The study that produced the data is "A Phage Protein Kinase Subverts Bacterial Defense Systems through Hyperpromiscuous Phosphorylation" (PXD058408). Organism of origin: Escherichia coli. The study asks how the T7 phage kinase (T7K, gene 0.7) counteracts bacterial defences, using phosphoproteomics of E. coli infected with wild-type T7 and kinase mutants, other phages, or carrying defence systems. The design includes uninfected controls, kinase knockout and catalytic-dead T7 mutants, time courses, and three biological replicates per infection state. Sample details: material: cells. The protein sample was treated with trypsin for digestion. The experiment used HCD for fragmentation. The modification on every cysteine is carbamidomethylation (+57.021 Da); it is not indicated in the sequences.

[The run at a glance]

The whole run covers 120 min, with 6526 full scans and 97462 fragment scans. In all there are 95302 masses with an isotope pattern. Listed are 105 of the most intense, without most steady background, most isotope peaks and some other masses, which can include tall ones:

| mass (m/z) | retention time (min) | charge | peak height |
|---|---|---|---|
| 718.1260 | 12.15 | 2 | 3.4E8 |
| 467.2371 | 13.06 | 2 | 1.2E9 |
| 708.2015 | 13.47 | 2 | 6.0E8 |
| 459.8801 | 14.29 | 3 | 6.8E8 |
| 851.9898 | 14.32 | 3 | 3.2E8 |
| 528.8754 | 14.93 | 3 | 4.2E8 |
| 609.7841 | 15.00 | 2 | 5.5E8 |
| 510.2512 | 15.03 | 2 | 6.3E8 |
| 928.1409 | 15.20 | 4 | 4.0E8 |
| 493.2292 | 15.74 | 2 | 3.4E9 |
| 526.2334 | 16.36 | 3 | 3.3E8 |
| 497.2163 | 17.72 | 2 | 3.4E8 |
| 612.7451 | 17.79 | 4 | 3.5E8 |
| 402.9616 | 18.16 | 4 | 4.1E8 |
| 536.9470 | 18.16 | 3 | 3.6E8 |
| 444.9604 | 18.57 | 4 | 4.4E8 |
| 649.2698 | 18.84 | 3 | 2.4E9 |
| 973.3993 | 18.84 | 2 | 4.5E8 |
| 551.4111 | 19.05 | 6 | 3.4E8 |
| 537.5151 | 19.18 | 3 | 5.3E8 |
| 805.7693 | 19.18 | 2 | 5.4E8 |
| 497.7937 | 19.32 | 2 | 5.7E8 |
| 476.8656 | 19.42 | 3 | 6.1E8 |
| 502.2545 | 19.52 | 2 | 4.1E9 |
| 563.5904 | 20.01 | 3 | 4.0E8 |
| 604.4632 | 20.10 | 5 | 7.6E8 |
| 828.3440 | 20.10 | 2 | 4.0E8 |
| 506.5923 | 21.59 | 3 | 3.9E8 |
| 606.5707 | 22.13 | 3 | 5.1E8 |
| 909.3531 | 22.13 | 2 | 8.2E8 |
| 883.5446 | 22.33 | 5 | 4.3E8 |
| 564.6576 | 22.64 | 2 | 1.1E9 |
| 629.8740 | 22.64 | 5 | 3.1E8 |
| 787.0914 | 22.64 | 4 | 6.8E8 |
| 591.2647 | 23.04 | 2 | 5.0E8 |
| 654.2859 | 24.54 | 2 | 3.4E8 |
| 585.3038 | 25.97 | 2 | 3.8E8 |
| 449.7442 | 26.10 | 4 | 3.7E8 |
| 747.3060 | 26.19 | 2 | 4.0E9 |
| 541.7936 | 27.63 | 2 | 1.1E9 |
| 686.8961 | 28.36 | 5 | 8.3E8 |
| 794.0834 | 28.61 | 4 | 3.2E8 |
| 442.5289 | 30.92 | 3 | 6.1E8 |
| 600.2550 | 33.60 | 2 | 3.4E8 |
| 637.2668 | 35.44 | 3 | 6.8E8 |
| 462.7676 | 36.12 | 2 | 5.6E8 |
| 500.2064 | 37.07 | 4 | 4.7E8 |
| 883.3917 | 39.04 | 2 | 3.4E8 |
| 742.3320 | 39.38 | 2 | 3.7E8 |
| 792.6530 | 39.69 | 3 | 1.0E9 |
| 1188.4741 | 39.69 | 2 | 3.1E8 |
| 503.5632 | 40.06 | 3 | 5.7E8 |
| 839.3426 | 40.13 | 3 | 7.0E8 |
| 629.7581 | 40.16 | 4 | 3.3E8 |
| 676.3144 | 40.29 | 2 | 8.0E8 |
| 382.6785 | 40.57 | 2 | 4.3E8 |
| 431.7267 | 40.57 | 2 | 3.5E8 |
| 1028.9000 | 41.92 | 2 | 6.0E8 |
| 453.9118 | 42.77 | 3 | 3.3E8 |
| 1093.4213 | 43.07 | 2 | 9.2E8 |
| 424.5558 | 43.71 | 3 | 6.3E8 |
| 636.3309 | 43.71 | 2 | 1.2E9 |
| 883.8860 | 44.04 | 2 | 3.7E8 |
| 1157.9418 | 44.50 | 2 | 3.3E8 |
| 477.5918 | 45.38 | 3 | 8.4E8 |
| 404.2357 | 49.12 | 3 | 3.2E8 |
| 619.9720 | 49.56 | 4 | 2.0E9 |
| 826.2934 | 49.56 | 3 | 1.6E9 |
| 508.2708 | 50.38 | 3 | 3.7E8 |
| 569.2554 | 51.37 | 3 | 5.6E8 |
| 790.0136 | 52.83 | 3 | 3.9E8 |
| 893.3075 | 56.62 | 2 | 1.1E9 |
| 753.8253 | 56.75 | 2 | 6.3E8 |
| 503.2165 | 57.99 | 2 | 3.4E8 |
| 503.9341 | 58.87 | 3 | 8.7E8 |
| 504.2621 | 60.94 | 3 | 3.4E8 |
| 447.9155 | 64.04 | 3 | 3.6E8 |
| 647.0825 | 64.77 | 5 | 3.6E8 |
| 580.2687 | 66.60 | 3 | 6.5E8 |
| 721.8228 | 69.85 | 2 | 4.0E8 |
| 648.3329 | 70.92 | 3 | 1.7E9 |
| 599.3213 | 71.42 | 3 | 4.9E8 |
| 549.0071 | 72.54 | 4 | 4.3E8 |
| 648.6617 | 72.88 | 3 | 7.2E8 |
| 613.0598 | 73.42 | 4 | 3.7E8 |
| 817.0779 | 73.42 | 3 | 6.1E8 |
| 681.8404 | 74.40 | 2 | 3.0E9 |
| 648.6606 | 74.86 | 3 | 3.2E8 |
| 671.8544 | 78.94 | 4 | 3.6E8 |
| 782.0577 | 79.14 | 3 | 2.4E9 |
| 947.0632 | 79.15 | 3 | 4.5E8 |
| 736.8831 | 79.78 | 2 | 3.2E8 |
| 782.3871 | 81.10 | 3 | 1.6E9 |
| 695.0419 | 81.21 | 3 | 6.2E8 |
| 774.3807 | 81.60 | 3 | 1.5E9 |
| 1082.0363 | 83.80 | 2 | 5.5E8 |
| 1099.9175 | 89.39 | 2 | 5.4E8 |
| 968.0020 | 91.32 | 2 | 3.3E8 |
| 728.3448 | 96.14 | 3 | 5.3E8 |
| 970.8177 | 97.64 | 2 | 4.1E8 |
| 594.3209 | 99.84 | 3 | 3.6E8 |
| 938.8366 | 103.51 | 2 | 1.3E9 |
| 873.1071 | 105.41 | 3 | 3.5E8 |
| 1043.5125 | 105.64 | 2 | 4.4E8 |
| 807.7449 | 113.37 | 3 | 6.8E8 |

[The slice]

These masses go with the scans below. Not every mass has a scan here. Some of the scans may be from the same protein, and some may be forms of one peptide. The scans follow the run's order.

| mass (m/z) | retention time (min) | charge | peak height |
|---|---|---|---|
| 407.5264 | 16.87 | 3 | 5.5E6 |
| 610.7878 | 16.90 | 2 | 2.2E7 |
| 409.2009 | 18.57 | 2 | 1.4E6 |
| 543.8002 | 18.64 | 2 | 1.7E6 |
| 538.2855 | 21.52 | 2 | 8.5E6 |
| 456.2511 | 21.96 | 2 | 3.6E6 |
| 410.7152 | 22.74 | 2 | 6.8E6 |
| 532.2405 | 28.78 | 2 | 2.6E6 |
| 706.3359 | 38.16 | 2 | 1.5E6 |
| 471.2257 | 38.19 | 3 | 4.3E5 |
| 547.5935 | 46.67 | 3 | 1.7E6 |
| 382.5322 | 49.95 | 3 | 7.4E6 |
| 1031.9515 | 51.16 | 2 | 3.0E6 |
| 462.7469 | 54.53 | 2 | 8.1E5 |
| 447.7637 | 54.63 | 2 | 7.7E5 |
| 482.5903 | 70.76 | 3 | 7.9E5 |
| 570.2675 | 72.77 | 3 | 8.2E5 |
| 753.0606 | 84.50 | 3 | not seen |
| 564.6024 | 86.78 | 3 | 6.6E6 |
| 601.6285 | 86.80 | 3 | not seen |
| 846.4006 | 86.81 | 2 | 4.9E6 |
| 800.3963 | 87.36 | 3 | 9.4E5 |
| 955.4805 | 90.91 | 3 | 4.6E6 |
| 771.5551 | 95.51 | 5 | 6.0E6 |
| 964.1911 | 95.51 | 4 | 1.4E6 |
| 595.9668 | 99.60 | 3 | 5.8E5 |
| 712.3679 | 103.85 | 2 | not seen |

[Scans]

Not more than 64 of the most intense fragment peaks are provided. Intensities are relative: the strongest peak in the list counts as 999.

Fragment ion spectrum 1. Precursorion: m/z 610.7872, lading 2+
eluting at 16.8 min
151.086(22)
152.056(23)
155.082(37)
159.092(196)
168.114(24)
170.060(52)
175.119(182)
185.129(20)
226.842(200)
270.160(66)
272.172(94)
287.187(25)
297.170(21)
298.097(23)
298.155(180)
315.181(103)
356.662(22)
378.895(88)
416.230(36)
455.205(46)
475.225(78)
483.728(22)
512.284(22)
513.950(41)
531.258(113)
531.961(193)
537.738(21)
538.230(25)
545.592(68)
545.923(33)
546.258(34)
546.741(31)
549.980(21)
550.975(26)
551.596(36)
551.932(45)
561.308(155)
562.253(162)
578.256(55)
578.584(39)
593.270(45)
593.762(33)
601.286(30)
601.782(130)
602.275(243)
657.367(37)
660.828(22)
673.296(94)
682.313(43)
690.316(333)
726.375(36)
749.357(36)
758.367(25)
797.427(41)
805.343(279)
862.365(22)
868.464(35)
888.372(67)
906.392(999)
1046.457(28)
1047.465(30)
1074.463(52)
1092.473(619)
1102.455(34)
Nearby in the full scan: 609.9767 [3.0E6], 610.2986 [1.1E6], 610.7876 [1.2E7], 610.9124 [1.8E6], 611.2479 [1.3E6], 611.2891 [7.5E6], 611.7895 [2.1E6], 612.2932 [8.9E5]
Leading candidate: KWTDQSGQDR
Chance of being right: 99%
Peaks accounted for: 906.39 y8+ | 1092.47 y9+ | 690.32 y6+ | 805.34 y7+ | 602.28 precursor-NH3++ | 159.09 Imm-W | 175.12 y1+ | 298.16 b2-NH3+ | 562.25 y5+ | 601.78 precursor-H2O++ | 531.26 b4+ | 315.18 b2+ | 673.30 y6-NH3+ | 475.23 y4+ | 888.37 y8-H2O+ | 1074.46 y9-H2O+ | 416.23 b3+ | 546.74 y9++ | 1047.47 b9+ M+1 | 1046.46 b9+ | 287.19 a2+ | 538.23 y9-NH3++ | 537.74 y9-H2O++ | 297.17 b2-H2O+

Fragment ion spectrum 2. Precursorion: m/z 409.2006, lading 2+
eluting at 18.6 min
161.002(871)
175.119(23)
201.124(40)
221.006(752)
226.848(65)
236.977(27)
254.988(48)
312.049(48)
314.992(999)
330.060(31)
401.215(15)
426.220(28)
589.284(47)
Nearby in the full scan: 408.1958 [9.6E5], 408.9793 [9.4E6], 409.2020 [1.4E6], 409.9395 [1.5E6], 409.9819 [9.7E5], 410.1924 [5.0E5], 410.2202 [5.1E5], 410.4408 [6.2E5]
Leading candidate: DLYGHGR
Chance of being right: 90%
Peaks accounted for: 589.28 y5+ | 201.12 a2+ | 426.22 y4+ | 175.12 y1+

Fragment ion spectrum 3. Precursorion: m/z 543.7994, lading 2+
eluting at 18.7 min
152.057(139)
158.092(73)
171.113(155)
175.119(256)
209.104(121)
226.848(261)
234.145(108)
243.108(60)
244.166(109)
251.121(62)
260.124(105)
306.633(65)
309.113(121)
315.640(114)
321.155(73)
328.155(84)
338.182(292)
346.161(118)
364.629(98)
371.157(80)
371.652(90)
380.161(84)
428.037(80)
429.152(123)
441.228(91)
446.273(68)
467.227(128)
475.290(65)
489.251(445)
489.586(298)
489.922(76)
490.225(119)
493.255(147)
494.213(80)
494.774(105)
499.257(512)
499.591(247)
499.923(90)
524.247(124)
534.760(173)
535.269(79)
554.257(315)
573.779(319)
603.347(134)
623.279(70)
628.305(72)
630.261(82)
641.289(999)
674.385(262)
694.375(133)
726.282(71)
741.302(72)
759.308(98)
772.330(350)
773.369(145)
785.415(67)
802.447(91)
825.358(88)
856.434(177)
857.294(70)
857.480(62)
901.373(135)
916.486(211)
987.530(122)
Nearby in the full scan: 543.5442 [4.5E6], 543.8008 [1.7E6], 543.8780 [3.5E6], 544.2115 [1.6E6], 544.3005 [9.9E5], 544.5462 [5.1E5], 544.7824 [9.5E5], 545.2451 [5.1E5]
Leading candidate: VANQAQQLSK
Chance of being right: 90%
Peaks accounted for: 674.39 y6+ | 916.49 y8+ | 171.11 b2+ | 603.35 y5+ | 467.23 b5-NH3+ | 987.53 y9+ | 234.15 y2+ | 802.45 y7+ | 785.42 y7-NH3+ | 475.29 y4+

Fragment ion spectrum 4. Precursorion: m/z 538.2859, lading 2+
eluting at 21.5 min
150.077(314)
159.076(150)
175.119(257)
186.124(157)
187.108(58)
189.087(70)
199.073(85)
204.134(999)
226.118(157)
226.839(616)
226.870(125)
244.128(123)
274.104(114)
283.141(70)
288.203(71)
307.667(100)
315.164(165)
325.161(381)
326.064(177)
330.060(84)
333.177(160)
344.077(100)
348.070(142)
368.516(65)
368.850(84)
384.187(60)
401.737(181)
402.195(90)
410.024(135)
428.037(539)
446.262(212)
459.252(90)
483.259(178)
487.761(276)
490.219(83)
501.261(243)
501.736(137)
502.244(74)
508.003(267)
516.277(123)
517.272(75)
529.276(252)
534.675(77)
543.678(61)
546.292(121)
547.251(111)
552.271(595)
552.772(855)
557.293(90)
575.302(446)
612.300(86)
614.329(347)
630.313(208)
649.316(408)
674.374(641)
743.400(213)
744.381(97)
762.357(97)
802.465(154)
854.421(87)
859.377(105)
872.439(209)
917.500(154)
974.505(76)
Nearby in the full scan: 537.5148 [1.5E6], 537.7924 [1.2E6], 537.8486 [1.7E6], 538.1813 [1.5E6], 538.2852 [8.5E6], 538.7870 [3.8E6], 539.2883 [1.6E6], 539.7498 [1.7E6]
Leading candidate: TGDKVELEGK
Chance of being right: 99%
Peaks accounted for: 204.13 y2+ | 674.37 y6+ | 575.30 y5+ | 487.76 y9++ | 529.28 precursor-H2O++ | 501.26 b5+ | 743.40 b7+ | 446.26 y4+ | 872.44 b8+ | 630.31 b6+ | 401.74 y7++ | 483.26 b5-H2O+ | 315.16 y3-H2O+ | 333.18 y3+ | 186.12 y2-H2O+ | 917.50 y8+ | 802.47 y7+ | 159.08 b2+ | 244.13 int DK | 274.10 b3+ | 557.29 y5-H2O+ | 402.20 b4+ | 459.25 y8++ | 854.42 b8-H2O+ | 612.30 b6-H2O+ | 974.51 y9+ | 384.19 b4-H2O+ | 187.11 y2-NH3+

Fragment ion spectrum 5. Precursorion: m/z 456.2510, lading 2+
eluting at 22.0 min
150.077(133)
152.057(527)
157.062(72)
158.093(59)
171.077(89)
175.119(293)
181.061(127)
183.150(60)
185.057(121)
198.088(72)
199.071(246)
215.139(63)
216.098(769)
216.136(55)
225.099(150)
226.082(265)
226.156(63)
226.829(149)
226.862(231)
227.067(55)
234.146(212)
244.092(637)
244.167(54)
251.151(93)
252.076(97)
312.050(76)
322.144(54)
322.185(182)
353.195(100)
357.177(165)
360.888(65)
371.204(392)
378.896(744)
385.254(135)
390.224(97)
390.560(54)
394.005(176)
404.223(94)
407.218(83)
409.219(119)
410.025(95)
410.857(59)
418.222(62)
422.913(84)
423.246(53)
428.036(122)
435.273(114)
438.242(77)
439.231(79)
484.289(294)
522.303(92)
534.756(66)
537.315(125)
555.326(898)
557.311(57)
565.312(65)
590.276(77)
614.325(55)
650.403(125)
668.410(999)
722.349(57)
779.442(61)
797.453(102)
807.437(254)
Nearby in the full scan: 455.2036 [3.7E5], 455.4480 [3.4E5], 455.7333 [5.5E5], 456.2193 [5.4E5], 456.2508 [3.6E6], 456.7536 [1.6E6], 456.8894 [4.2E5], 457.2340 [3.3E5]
Leading candidate: NELALHSK
Chance of being right: 99%
Peaks accounted for: 668.41 y6+ | 555.33 y5+ | 216.10 a2+ | 244.09 b2+ | 371.20 y3+ | 484.29 y4+ | 226.08 b2-H2O+ | 234.15 y2+ | 357.18 b3+ | 225.10 int HS | 650.40 y6-H2O+ | 537.32 y5-H2O+ | 409.22 int ALHS | 435.27 int LALH | 797.45 y7+ | 353.20 y3-H2O+ | 390.22 y7-H2O++ | 251.15 int LH | 779.44 y7-H2O+ | 227.07 b2-NH3+ | 216.14 y2-H2O+

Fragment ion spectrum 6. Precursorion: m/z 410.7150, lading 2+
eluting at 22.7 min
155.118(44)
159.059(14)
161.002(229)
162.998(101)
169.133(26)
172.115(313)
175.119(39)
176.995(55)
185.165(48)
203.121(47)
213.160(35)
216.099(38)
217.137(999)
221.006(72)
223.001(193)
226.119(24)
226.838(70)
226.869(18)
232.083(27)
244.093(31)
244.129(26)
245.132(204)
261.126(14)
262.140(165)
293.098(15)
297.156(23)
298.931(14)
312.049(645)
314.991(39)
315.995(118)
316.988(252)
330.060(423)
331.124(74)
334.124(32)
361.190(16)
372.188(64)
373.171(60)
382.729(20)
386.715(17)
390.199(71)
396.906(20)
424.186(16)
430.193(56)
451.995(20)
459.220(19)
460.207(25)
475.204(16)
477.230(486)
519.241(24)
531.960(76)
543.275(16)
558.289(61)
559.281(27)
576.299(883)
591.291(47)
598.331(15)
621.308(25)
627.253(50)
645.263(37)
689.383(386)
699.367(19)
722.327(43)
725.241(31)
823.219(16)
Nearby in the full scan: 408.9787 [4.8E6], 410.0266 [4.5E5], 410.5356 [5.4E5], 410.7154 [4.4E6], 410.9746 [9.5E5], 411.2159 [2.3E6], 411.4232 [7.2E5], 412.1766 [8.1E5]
Leading candidate: MLVSQDK
Chance of being right: 99%
Peaks accounted for: 217.14 a2+ | 576.30 y5+ | 477.23 y4+ | 689.38 y6+ | 245.13 b2+ | 262.14 y2+ | 331.12 int SQD | 390.20 y3+ | 372.19 y3-H2O+ | 558.29 y5-H2O+ | 373.17 y3-NH3+ | 430.19 int VSQD | 185.17 int LV-CO | 216.10 int SQ | 213.16 int LV | 244.09 int QD | 244.13 y2-H2O+ | 460.21 y4-NH3+ | 459.22 y4-H2O+

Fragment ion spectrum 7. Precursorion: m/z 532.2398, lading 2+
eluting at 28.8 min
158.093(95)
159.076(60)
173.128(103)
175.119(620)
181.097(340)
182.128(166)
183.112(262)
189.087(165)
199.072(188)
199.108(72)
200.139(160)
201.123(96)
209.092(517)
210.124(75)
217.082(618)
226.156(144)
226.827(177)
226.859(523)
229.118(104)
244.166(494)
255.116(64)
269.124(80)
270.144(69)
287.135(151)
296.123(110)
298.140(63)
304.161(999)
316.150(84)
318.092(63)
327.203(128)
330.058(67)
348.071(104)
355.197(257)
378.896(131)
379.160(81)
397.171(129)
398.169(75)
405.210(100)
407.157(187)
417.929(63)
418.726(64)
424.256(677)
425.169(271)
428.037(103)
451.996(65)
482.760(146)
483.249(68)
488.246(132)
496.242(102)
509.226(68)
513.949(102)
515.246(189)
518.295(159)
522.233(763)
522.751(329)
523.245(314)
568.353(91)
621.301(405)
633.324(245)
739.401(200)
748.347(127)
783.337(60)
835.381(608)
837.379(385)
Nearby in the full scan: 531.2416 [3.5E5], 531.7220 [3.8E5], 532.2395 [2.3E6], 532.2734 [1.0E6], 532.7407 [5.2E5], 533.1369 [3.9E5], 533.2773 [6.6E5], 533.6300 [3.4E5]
Leading candidate: unassigned

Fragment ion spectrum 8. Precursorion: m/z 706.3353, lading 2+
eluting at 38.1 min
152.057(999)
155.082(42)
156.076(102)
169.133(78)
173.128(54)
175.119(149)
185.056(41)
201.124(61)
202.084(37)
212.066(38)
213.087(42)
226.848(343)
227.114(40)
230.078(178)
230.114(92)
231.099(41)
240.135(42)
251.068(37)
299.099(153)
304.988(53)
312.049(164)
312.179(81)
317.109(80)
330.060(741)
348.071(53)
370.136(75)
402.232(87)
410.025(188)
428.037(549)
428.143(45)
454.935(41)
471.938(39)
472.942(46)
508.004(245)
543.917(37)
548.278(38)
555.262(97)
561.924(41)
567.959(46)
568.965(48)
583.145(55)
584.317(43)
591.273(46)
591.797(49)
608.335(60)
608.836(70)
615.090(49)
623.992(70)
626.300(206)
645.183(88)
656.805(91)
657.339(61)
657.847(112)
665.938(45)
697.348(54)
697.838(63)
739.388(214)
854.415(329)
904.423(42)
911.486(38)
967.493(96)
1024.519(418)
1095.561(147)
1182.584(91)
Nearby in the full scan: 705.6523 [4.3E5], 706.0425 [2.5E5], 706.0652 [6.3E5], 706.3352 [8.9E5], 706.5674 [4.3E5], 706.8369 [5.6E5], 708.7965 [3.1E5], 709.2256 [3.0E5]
Leading candidate: DNSAGLDLANEHR
Chance of being right: 99%
Peaks accounted for: 1024.52 y9+ | 854.42 y7+ | 739.39 y6+ | 626.30 y5+ | 230.08 b2+ | 299.10 b3-H2O+ | 175.12 y1+ | 1095.56 y10+ | 555.26 y4+ | 967.49 y8+ | 1182.58 y11+ | 312.18 y2+ | 317.11 b3+ | 370.14 b4-H2O+ | 591.80 y11++ | 428.14 b5-NH3+ | 212.07 b2-H2O+ | 548.28 y10++ | 202.08 a2+

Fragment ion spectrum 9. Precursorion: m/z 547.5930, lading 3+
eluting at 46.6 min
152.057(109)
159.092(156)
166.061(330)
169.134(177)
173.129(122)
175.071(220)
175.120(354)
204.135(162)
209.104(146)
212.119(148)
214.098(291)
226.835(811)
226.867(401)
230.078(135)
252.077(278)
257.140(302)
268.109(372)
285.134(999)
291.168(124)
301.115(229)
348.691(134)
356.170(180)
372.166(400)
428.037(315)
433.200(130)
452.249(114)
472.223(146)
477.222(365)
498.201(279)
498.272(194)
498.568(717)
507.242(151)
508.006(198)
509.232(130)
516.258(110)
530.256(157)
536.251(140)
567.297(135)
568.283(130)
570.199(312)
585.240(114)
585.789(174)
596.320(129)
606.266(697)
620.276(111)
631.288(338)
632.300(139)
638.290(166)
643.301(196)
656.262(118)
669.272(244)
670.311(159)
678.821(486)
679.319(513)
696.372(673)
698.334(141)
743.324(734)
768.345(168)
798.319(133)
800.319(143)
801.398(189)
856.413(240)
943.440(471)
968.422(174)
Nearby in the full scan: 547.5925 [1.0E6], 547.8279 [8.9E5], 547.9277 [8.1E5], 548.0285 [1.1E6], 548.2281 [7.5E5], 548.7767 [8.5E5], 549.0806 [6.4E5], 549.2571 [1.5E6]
Leading candidate: FHADNLSLHENGMR
Chance of being right: 99%
Peaks accounted for: 285.13 b2+ | 743.32 y6+ | 498.57 y13+++ | 606.27 y5+ | 679.32 y12++ M+1 | 678.82 y12++ | 943.44 y8+ | 372.17 y6++ | 477.22 y4+ | 175.12 y1+ | 631.29 b11-NH3++ | 257.14 a2+ | 856.41 y7+ | 301.12 int ADN | 643.30 y11++ | 356.17 b3+ | 585.79 y10++ | 670.31 y12-NH3++ | 472.22 y8++ | 698.33 b6+ | 585.24 b5+

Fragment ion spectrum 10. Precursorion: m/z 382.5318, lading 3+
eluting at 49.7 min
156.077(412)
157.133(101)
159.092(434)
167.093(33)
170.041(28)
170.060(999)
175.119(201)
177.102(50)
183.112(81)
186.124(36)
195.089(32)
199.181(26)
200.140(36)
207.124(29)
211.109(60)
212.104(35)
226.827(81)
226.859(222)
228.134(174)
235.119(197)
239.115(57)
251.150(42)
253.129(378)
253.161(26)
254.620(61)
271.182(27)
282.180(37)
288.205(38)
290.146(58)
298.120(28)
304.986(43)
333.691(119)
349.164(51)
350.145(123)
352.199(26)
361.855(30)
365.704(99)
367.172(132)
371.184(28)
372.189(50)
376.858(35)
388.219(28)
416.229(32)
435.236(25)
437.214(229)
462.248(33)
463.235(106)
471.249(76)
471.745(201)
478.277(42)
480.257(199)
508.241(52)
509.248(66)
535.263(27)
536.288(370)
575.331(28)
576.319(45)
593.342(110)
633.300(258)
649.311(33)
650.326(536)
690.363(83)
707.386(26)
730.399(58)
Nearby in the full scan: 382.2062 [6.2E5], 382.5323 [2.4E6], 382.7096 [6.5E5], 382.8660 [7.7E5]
Leading candidate: WQTHLINPH
Chance of being right: 99%
Peaks accounted for: 159.09 Imm-W | 156.08 y1+ | 253.13 y2+ | 471.75 y8-NH3++ | 480.26 y4+ | 235.12 y2-H2O+ | 367.17 y3+ | 350.15 y3-NH3+ | 593.34 y5+ | 463.24 y4-NH3+ | 365.70 y6++ | 471.25 y8-H2O++ | 730.40 y6+ | 349.16 y3-H2O+ | 576.32 y5-NH3+ | 478.28 int HLIN | 376.86 precursor-NH3+++ | 462.25 y4-H2O+ | 649.31 b5-NH3+ | 416.23 y7++ | 298.12 b2-NH3+ | 352.20 int THL

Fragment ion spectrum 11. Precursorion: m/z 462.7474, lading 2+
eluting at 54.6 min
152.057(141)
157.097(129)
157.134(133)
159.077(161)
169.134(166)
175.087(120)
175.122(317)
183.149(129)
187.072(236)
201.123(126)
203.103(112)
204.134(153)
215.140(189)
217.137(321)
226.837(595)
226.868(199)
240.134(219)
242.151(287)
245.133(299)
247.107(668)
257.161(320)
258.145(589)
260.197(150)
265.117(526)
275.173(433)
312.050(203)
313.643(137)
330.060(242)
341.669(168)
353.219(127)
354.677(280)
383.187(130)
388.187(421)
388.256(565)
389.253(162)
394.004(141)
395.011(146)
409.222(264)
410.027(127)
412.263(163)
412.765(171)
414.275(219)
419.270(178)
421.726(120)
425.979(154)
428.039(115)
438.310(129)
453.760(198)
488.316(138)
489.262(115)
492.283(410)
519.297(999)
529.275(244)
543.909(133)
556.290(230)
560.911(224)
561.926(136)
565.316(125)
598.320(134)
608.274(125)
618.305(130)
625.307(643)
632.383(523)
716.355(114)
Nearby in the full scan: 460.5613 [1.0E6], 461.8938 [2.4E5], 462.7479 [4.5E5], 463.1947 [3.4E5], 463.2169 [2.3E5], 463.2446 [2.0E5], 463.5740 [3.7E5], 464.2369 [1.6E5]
Leading candidate: EYLMIQK
Chance of being right: 98%
Peaks accounted for: 519.30 y4+ | 258.15 y2-NH3+ | 388.26 y3+ | 265.12 a2+ | 632.38 y5+ | 275.17 y2+ | 388.19 b3-H2O+ | 257.16 y2-H2O+

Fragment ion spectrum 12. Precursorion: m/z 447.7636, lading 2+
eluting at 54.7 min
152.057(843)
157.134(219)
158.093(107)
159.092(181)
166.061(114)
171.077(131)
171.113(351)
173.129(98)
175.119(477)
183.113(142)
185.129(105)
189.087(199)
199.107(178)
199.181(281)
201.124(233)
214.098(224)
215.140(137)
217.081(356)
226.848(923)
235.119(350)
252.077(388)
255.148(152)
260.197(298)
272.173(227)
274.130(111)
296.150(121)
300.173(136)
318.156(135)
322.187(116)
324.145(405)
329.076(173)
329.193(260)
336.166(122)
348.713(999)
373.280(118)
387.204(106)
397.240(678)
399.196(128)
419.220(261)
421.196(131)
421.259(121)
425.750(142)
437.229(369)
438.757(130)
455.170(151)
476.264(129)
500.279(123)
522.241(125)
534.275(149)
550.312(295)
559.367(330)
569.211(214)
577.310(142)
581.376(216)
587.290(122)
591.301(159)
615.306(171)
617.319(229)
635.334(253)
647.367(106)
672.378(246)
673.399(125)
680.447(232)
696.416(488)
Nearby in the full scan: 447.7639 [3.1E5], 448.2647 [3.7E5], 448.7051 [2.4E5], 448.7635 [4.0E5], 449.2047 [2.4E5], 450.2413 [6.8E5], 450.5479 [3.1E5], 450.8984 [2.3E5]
Leading candidate: TPHWLIK
Chance of being right: 99%
Peaks accounted for: 348.71 y5++ | 397.24 y6++ | 696.42 y5+ | 437.23 int HWL | 171.11 a2+ | 559.37 y4+ | 260.20 y2+ | 550.31 int HWLI | 635.33 b5+ | 617.32 b5-H2O+ | 159.09 Imm-W | 199.11 b2+ | 318.16 b3-H2O+ | 421.20 int PHW | 438.76 precursor-H2O++ | 522.24 b4+ | 336.17 b3+ | 373.28 y3+ | 647.37 int PHWLI

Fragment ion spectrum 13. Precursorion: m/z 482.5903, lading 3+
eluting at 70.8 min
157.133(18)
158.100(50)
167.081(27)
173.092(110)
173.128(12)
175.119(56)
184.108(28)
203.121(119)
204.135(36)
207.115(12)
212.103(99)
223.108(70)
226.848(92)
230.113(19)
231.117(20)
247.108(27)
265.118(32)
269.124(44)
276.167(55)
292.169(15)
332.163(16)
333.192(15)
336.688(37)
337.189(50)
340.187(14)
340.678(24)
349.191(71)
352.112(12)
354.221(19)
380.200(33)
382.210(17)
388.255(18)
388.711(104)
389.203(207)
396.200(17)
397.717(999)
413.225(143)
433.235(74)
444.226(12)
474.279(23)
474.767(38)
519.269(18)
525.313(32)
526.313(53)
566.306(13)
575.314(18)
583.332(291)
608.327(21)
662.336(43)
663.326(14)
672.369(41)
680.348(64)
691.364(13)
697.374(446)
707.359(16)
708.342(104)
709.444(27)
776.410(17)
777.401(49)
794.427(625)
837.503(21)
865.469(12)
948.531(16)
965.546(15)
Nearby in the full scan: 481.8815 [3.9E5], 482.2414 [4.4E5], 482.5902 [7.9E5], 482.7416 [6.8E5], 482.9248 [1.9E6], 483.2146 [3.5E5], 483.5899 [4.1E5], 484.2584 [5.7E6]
Leading candidate: MVSYQQAIHAIGK
Chance of being right: 75%
Peaks accounted for: 203.12 a2+ | 474.77 y9-NH3++ | 204.14 y2+ | 525.31 y5+ | 709.44 y7+ | 837.50 y8+ | 608.33 y11++ | 231.12 b2+ | 388.26 y4+ | 948.53 y9-NH3+ | 965.55 y9+

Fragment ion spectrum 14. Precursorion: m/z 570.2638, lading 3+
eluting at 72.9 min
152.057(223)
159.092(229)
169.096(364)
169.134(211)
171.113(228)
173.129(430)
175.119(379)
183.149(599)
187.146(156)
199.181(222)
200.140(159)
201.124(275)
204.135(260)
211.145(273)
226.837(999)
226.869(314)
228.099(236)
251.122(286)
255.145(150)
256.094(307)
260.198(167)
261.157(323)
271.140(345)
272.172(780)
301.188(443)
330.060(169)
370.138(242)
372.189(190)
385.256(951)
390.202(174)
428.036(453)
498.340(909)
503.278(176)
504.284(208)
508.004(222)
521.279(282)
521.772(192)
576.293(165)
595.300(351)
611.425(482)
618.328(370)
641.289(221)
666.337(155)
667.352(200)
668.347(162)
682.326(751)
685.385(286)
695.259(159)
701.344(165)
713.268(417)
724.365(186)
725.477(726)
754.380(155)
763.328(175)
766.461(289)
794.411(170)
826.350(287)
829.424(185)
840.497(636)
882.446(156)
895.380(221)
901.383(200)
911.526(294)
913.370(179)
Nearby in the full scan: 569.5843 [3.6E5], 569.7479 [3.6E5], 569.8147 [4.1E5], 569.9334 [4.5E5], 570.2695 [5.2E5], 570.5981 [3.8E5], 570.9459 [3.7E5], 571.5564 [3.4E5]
Leading candidate: HCQETGLSLSGLM(ox)MK selected as M+1
Chance of being right: 30%
Other candidates: HCQETGLSLSGLMM(ox)K selected as M+1, 25%
Positional isomers that this scan does not fully resolve.
Peaks accounted for, assuming the first: 682.33 y6+ | 713.27 b6+ | 618.33 y6-CH4SO+ | 595.30 y5+ | 826.35 b7+ | 895.38 b8-H2O+ | 913.37 b8+ | 695.26 b6-H2O+ | 882.45 y8+

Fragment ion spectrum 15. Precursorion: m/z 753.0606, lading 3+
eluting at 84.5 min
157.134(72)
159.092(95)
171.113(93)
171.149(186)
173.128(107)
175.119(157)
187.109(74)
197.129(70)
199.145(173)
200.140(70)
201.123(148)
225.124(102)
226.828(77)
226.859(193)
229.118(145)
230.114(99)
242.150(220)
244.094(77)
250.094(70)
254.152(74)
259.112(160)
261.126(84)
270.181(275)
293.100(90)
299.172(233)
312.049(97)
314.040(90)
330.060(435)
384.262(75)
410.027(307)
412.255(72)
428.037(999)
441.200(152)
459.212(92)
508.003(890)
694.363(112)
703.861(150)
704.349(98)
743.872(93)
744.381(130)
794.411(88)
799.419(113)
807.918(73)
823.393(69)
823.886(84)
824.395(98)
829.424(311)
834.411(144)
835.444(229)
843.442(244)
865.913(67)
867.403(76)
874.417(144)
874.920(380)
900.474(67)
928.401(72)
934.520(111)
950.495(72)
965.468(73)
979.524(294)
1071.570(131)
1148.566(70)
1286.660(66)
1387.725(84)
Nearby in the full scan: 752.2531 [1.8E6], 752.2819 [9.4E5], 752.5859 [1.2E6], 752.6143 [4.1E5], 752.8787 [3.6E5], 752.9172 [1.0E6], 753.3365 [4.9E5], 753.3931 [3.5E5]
Leading candidate: IDETIAQVTGSAHVGNLYVNR
Chance of being right: 99%
Peaks accounted for: 843.44 y16++ | 835.44 y7+ | 175.12 y1+ | 441.20 b4-H2O+ | 201.12 a2+ | 229.12 b2+ | 1071.57 y9+ | 799.42 y15-NH3++ | 694.36 y13++ | 934.52 y8+ | 459.21 b4+ | 1387.73 y13+ | 807.92 y15++ | 950.50 y18++ | 1286.66 y12+

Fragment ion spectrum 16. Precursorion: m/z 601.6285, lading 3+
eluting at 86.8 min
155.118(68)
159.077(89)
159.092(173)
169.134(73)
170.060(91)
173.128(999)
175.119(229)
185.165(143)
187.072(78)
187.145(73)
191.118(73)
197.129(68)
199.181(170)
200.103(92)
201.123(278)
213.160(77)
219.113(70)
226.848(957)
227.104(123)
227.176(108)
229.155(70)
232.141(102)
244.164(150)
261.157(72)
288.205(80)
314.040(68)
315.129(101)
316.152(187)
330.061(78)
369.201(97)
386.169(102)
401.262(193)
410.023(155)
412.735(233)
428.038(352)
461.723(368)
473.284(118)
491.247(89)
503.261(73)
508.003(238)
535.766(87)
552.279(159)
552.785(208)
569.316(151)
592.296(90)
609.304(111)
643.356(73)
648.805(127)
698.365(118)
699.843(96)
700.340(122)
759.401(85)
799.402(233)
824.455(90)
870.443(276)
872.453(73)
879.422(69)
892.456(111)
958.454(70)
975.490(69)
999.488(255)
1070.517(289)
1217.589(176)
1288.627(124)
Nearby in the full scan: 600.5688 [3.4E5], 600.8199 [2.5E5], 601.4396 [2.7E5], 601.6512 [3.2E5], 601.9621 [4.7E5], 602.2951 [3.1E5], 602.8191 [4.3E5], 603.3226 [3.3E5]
Leading candidate: SLDAQAFAEATESLHGR
Chance of being right: 99%
Peaks accounted for: 173.13 a2+ | 1070.52 y10+ | 201.12 b2+ | 870.44 y8+ | 999.49 y9+ | 799.40 y7+ | 175.12 y1+ | 316.15 b3+ | 1217.59 y11+ | 569.32 y5+ | 1288.63 y12+ | 700.34 y13-NH3++ | 698.37 y6+ | 609.30 y11++ | 386.17 int DAQA | 232.14 y2+ | 315.13 int DAQ | 369.20 y3+ | 699.84 y13-H2O++ | 200.10 int AQ | 159.08 int DA-CO | 491.25 y9-H2O++ | 535.77 y10++ | 187.07 int DA | 191.12 int AF-CO | 219.11 int AF

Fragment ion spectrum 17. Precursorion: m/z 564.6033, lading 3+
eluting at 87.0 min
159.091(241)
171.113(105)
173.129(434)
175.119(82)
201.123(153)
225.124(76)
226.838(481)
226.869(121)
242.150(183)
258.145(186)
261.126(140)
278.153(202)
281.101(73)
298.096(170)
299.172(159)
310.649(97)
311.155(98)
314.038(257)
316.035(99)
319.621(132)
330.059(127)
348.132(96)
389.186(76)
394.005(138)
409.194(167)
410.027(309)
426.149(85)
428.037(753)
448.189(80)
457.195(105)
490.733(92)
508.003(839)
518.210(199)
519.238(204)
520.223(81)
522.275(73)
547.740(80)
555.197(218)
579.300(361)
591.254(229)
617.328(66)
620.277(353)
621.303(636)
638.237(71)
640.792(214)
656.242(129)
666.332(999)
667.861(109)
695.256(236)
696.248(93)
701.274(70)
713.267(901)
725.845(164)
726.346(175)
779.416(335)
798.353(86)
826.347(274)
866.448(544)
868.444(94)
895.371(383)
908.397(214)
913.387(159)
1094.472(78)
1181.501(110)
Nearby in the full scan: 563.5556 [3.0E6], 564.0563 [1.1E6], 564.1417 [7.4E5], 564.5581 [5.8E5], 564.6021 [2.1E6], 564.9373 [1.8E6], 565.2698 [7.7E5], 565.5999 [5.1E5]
Leading candidate: HCQETGLSLSGLMMK
Chance of being right: 99%
Peaks accounted for: 666.33 y6+ | 713.27 b6+ | 866.45 y8+ | 173.13 int LS-CO | 895.37 b8-H2O+ | 579.30 y5+ | 779.42 y7+ | 826.35 b7+ | 695.26 b6-H2O+ | 555.20 b4+ | 278.15 y2+ | 258.15 int GLS | 298.10 b2+ | 409.19 y3+ | 913.39 b8+ | 201.12 int LS | 261.13 y2-NH3+ | 319.62 b5-H2O++ | 656.24 b5+ | 457.20 b8++ | 171.11 int GL | 348.13 b6-H2O++ | 696.25 b6-NH3+ | 798.35 a7+ | 448.19 b8-H2O++ | 389.19 int SGLM | 522.28 y4+ | 638.24 b5-H2O+

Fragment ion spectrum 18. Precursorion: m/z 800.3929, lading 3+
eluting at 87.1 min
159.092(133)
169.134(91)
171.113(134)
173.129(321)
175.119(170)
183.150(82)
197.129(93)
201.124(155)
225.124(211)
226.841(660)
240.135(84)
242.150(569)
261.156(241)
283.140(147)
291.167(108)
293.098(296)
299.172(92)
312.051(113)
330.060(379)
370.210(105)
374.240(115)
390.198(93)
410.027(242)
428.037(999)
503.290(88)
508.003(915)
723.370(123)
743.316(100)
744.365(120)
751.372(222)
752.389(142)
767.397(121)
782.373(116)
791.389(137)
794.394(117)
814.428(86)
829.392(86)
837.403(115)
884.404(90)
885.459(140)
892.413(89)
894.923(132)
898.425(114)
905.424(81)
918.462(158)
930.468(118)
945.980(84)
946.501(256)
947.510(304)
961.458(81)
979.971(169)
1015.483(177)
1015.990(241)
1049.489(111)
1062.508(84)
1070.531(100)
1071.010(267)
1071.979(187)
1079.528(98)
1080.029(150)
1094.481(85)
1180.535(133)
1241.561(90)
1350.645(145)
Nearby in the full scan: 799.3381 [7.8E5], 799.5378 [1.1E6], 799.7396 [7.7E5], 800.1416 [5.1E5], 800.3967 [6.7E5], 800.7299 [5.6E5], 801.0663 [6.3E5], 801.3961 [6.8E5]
Leading candidate: LQQAGIDVSHGLMMSEAEQLNK
Chance of being right: 99%
Peaks accounted for: 242.15 b2+ | 1071.01 y20-NH3++ | 1015.99 y19++ M+1 | 261.16 y2+ | 225.12 b2-NH3+ | 1015.48 y19++ | 979.97 y18++ | 918.46 y8+ | 1080.03 y20++ M+1 | 1350.65 y12+ | 1180.54 y10+ | 894.92 y16++ | 794.39 precursor-H2O+++ | 837.40 y15++ | 374.24 y3+ | 1049.49 y9+ | 370.21 b3+ | 1079.53 y20++

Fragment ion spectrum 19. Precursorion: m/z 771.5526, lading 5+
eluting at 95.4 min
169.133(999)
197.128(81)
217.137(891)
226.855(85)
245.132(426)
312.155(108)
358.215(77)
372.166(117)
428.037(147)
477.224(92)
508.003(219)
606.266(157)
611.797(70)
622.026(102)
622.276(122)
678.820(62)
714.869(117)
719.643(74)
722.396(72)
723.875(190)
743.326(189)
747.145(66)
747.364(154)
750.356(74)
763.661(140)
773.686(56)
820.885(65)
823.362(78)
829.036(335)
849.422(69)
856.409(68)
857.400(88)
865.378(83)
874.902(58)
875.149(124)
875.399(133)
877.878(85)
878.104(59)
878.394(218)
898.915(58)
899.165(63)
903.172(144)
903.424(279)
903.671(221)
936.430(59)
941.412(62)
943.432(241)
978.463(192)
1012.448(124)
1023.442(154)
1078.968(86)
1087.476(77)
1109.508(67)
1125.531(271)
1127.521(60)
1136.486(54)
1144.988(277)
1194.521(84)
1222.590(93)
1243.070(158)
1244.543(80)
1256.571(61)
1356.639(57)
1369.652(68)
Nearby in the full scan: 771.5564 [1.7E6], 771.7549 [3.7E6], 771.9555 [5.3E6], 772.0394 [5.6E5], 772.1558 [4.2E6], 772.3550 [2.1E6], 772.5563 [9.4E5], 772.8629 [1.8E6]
Relative to scan 9, this peptide measures about 2212.97 Da heavier. Shared peaks include that scan's y4+, y5+, y6+, y6++, y7+, y8+ and y12++.
Leading candidate: LMLANGQHEVEFPVDQCMNFHADNLSLHENGMR
Chance of being right: 99%
Peaks accounted for: 169.13 int PV-CO | 217.14 a2+ | 245.13 b2+ | 829.04 y21+++ | 1144.99 y19++ | 943.43 y8+ | 743.33 y6+ | 606.27 y5+ | 1023.44 y17++ | 763.66 y19+++ | 372.17 y6++ | 312.16 int PVD | 1222.59 b11+ | 477.22 y4+ | 1078.97 y18-NH3++ | 1194.52 y20++ | 197.13 int PV | 358.22 b3+ | 1087.48 y18++ | 611.80 b11++ | 1369.65 b12+ | 856.41 y7+ | 820.89 y14++ | 678.82 y12++ | 1356.64 y12+ | 1136.49 y19-NH3++

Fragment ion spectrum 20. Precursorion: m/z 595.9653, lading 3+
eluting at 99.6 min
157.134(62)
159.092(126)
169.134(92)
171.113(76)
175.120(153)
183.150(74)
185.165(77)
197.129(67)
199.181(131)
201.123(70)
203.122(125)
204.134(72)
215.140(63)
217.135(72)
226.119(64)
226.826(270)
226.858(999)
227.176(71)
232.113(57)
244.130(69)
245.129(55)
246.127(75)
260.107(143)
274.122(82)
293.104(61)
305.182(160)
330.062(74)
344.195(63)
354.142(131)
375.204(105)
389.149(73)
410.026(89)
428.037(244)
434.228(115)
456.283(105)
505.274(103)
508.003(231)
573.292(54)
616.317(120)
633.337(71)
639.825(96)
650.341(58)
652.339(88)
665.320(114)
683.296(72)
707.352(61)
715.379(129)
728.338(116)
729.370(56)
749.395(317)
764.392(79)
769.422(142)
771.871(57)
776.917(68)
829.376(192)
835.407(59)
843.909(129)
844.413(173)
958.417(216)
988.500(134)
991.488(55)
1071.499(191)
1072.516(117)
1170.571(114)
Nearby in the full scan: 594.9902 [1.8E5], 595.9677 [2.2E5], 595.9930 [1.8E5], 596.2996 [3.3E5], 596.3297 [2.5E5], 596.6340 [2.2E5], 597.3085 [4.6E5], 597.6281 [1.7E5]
Leading candidate: VCLDKVIETMYETGK
Chance of being right: 99%
Peaks accounted for: 958.42 y8+ | 829.38 y7+ | 1071.50 y9+ | 844.41 y14++ M+1 | 305.18 y3+ | 260.11 b2+ | 715.38 b6+ | 843.91 y14++ | 616.32 b5+ | 728.34 y6+ | 434.23 y4+ | 1170.57 y10+ | 456.28 int LDKV | 389.15 int CLD | 204.13 y2+ | 707.35 y12++ | 835.41 y14-NH3++ | 232.11 a2+

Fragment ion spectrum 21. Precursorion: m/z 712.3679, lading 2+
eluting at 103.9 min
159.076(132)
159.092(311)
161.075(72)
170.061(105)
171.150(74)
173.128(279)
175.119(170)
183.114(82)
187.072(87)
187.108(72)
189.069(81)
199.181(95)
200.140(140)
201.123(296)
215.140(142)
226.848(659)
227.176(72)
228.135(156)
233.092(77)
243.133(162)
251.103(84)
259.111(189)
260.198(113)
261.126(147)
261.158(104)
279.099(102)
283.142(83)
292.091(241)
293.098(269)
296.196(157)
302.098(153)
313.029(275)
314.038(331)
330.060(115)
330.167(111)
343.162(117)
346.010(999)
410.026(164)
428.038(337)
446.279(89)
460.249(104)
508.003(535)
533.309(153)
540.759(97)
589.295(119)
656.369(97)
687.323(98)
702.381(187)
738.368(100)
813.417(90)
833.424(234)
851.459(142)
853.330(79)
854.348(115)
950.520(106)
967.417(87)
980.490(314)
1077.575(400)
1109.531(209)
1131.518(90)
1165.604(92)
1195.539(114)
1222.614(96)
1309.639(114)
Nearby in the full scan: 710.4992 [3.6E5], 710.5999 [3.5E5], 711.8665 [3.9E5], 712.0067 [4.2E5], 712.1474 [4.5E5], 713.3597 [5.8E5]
Leading candidate: ISLEFMLEQANK selected as M+1
Chance of being right: 99%
Peaks accounted for: 980.49 y8+ | 201.12 b2+ | 173.13 a2+ | 833.42 y7+ | 1109.53 y9+ | 702.38 y6+ | 296.20 b3-H2O+ | 589.30 y5+ | 1309.64 y11+ | 330.17 int SLE | 460.25 y4+ | 261.16 y2+ | 1222.61 y10+ | 183.11 b2-H2O+

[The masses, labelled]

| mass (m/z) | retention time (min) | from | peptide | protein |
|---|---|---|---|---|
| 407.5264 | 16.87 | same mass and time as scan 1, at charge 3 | KWTDQSGQDR | ssb |
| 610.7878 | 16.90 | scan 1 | KWTDQSGQDR | ssb |
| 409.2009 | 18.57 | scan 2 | DLYGHGR | putA |
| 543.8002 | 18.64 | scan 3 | VANQAQQLSK | - |
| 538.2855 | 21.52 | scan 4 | TGDKVELEGK | ihfB |
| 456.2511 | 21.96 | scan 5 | NELALHSK | sdaB (or a close relative) |
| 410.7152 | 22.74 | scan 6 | MLVSQDK | sdaB |
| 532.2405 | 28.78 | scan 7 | unassigned | - |
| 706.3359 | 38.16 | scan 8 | DNSAGLDLANEHR | putA |
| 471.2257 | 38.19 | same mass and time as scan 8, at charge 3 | DNSAGLDLANEHR | putA |
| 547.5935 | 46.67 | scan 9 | FHADNLSLHENGMR | sdaB |
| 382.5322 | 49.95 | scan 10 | WQTHLINPH | yfiA |
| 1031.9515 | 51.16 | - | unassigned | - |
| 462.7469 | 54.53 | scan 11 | EYLMIQK | - |
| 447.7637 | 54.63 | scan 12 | TPHWLIK | putA |
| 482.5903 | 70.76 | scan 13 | MVSYQQAIHAIGK (uncertain) | putA, if the peptide is right |
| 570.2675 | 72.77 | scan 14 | HCQETGLSLSGLM(ox)MK selected as M+1 (only a guess) | sdaB, if the peptide is right |
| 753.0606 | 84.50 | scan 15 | IDETIAQVTGSAHVGNLYVNR | putA |
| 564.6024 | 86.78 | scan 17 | HCQETGLSLSGLMMK | sdaB |
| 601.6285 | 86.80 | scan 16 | SLDAQAFAEATESLHGR | seqA |
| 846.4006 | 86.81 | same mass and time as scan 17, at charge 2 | HCQETGLSLSGLMMK | sdaB |
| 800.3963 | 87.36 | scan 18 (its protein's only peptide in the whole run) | LQQAGIDVSHGLMMSEAEQLNK | ribD (rests on one peptide) |
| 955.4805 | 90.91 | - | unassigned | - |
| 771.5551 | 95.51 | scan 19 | LMLANGQHEVEFPVDQCMNFHADNLSLHENGMR | sdaB |
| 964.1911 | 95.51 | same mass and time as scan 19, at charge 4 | LMLANGQHEVEFPVDQCMNFHADNLSLHENGMR | sdaB |
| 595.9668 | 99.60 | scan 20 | VCLDKVIETMYETGK | sdaB |
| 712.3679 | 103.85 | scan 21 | ISLEFMLEQANK selected as M+1 | - |

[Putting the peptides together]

- Scans 2, 8, 12 and 15: 4 peptides of Bifunctional protein PutA (putA, P09546). These scans cover residues 28-34, 610-629 and 1056-1076 of its 1320 residues. Scan 13 may belong here too.
- Scans 5, 6, 9, 17, 19 and 20: 6 peptides of L-serine dehydratase 2 (sdaB, P30744). These scans cover residues 96-128, 180-202, 246-252 and 419-433 of its 455 residues. 1 of the peptides could also come from a close relative. Scan 14 may belong here too.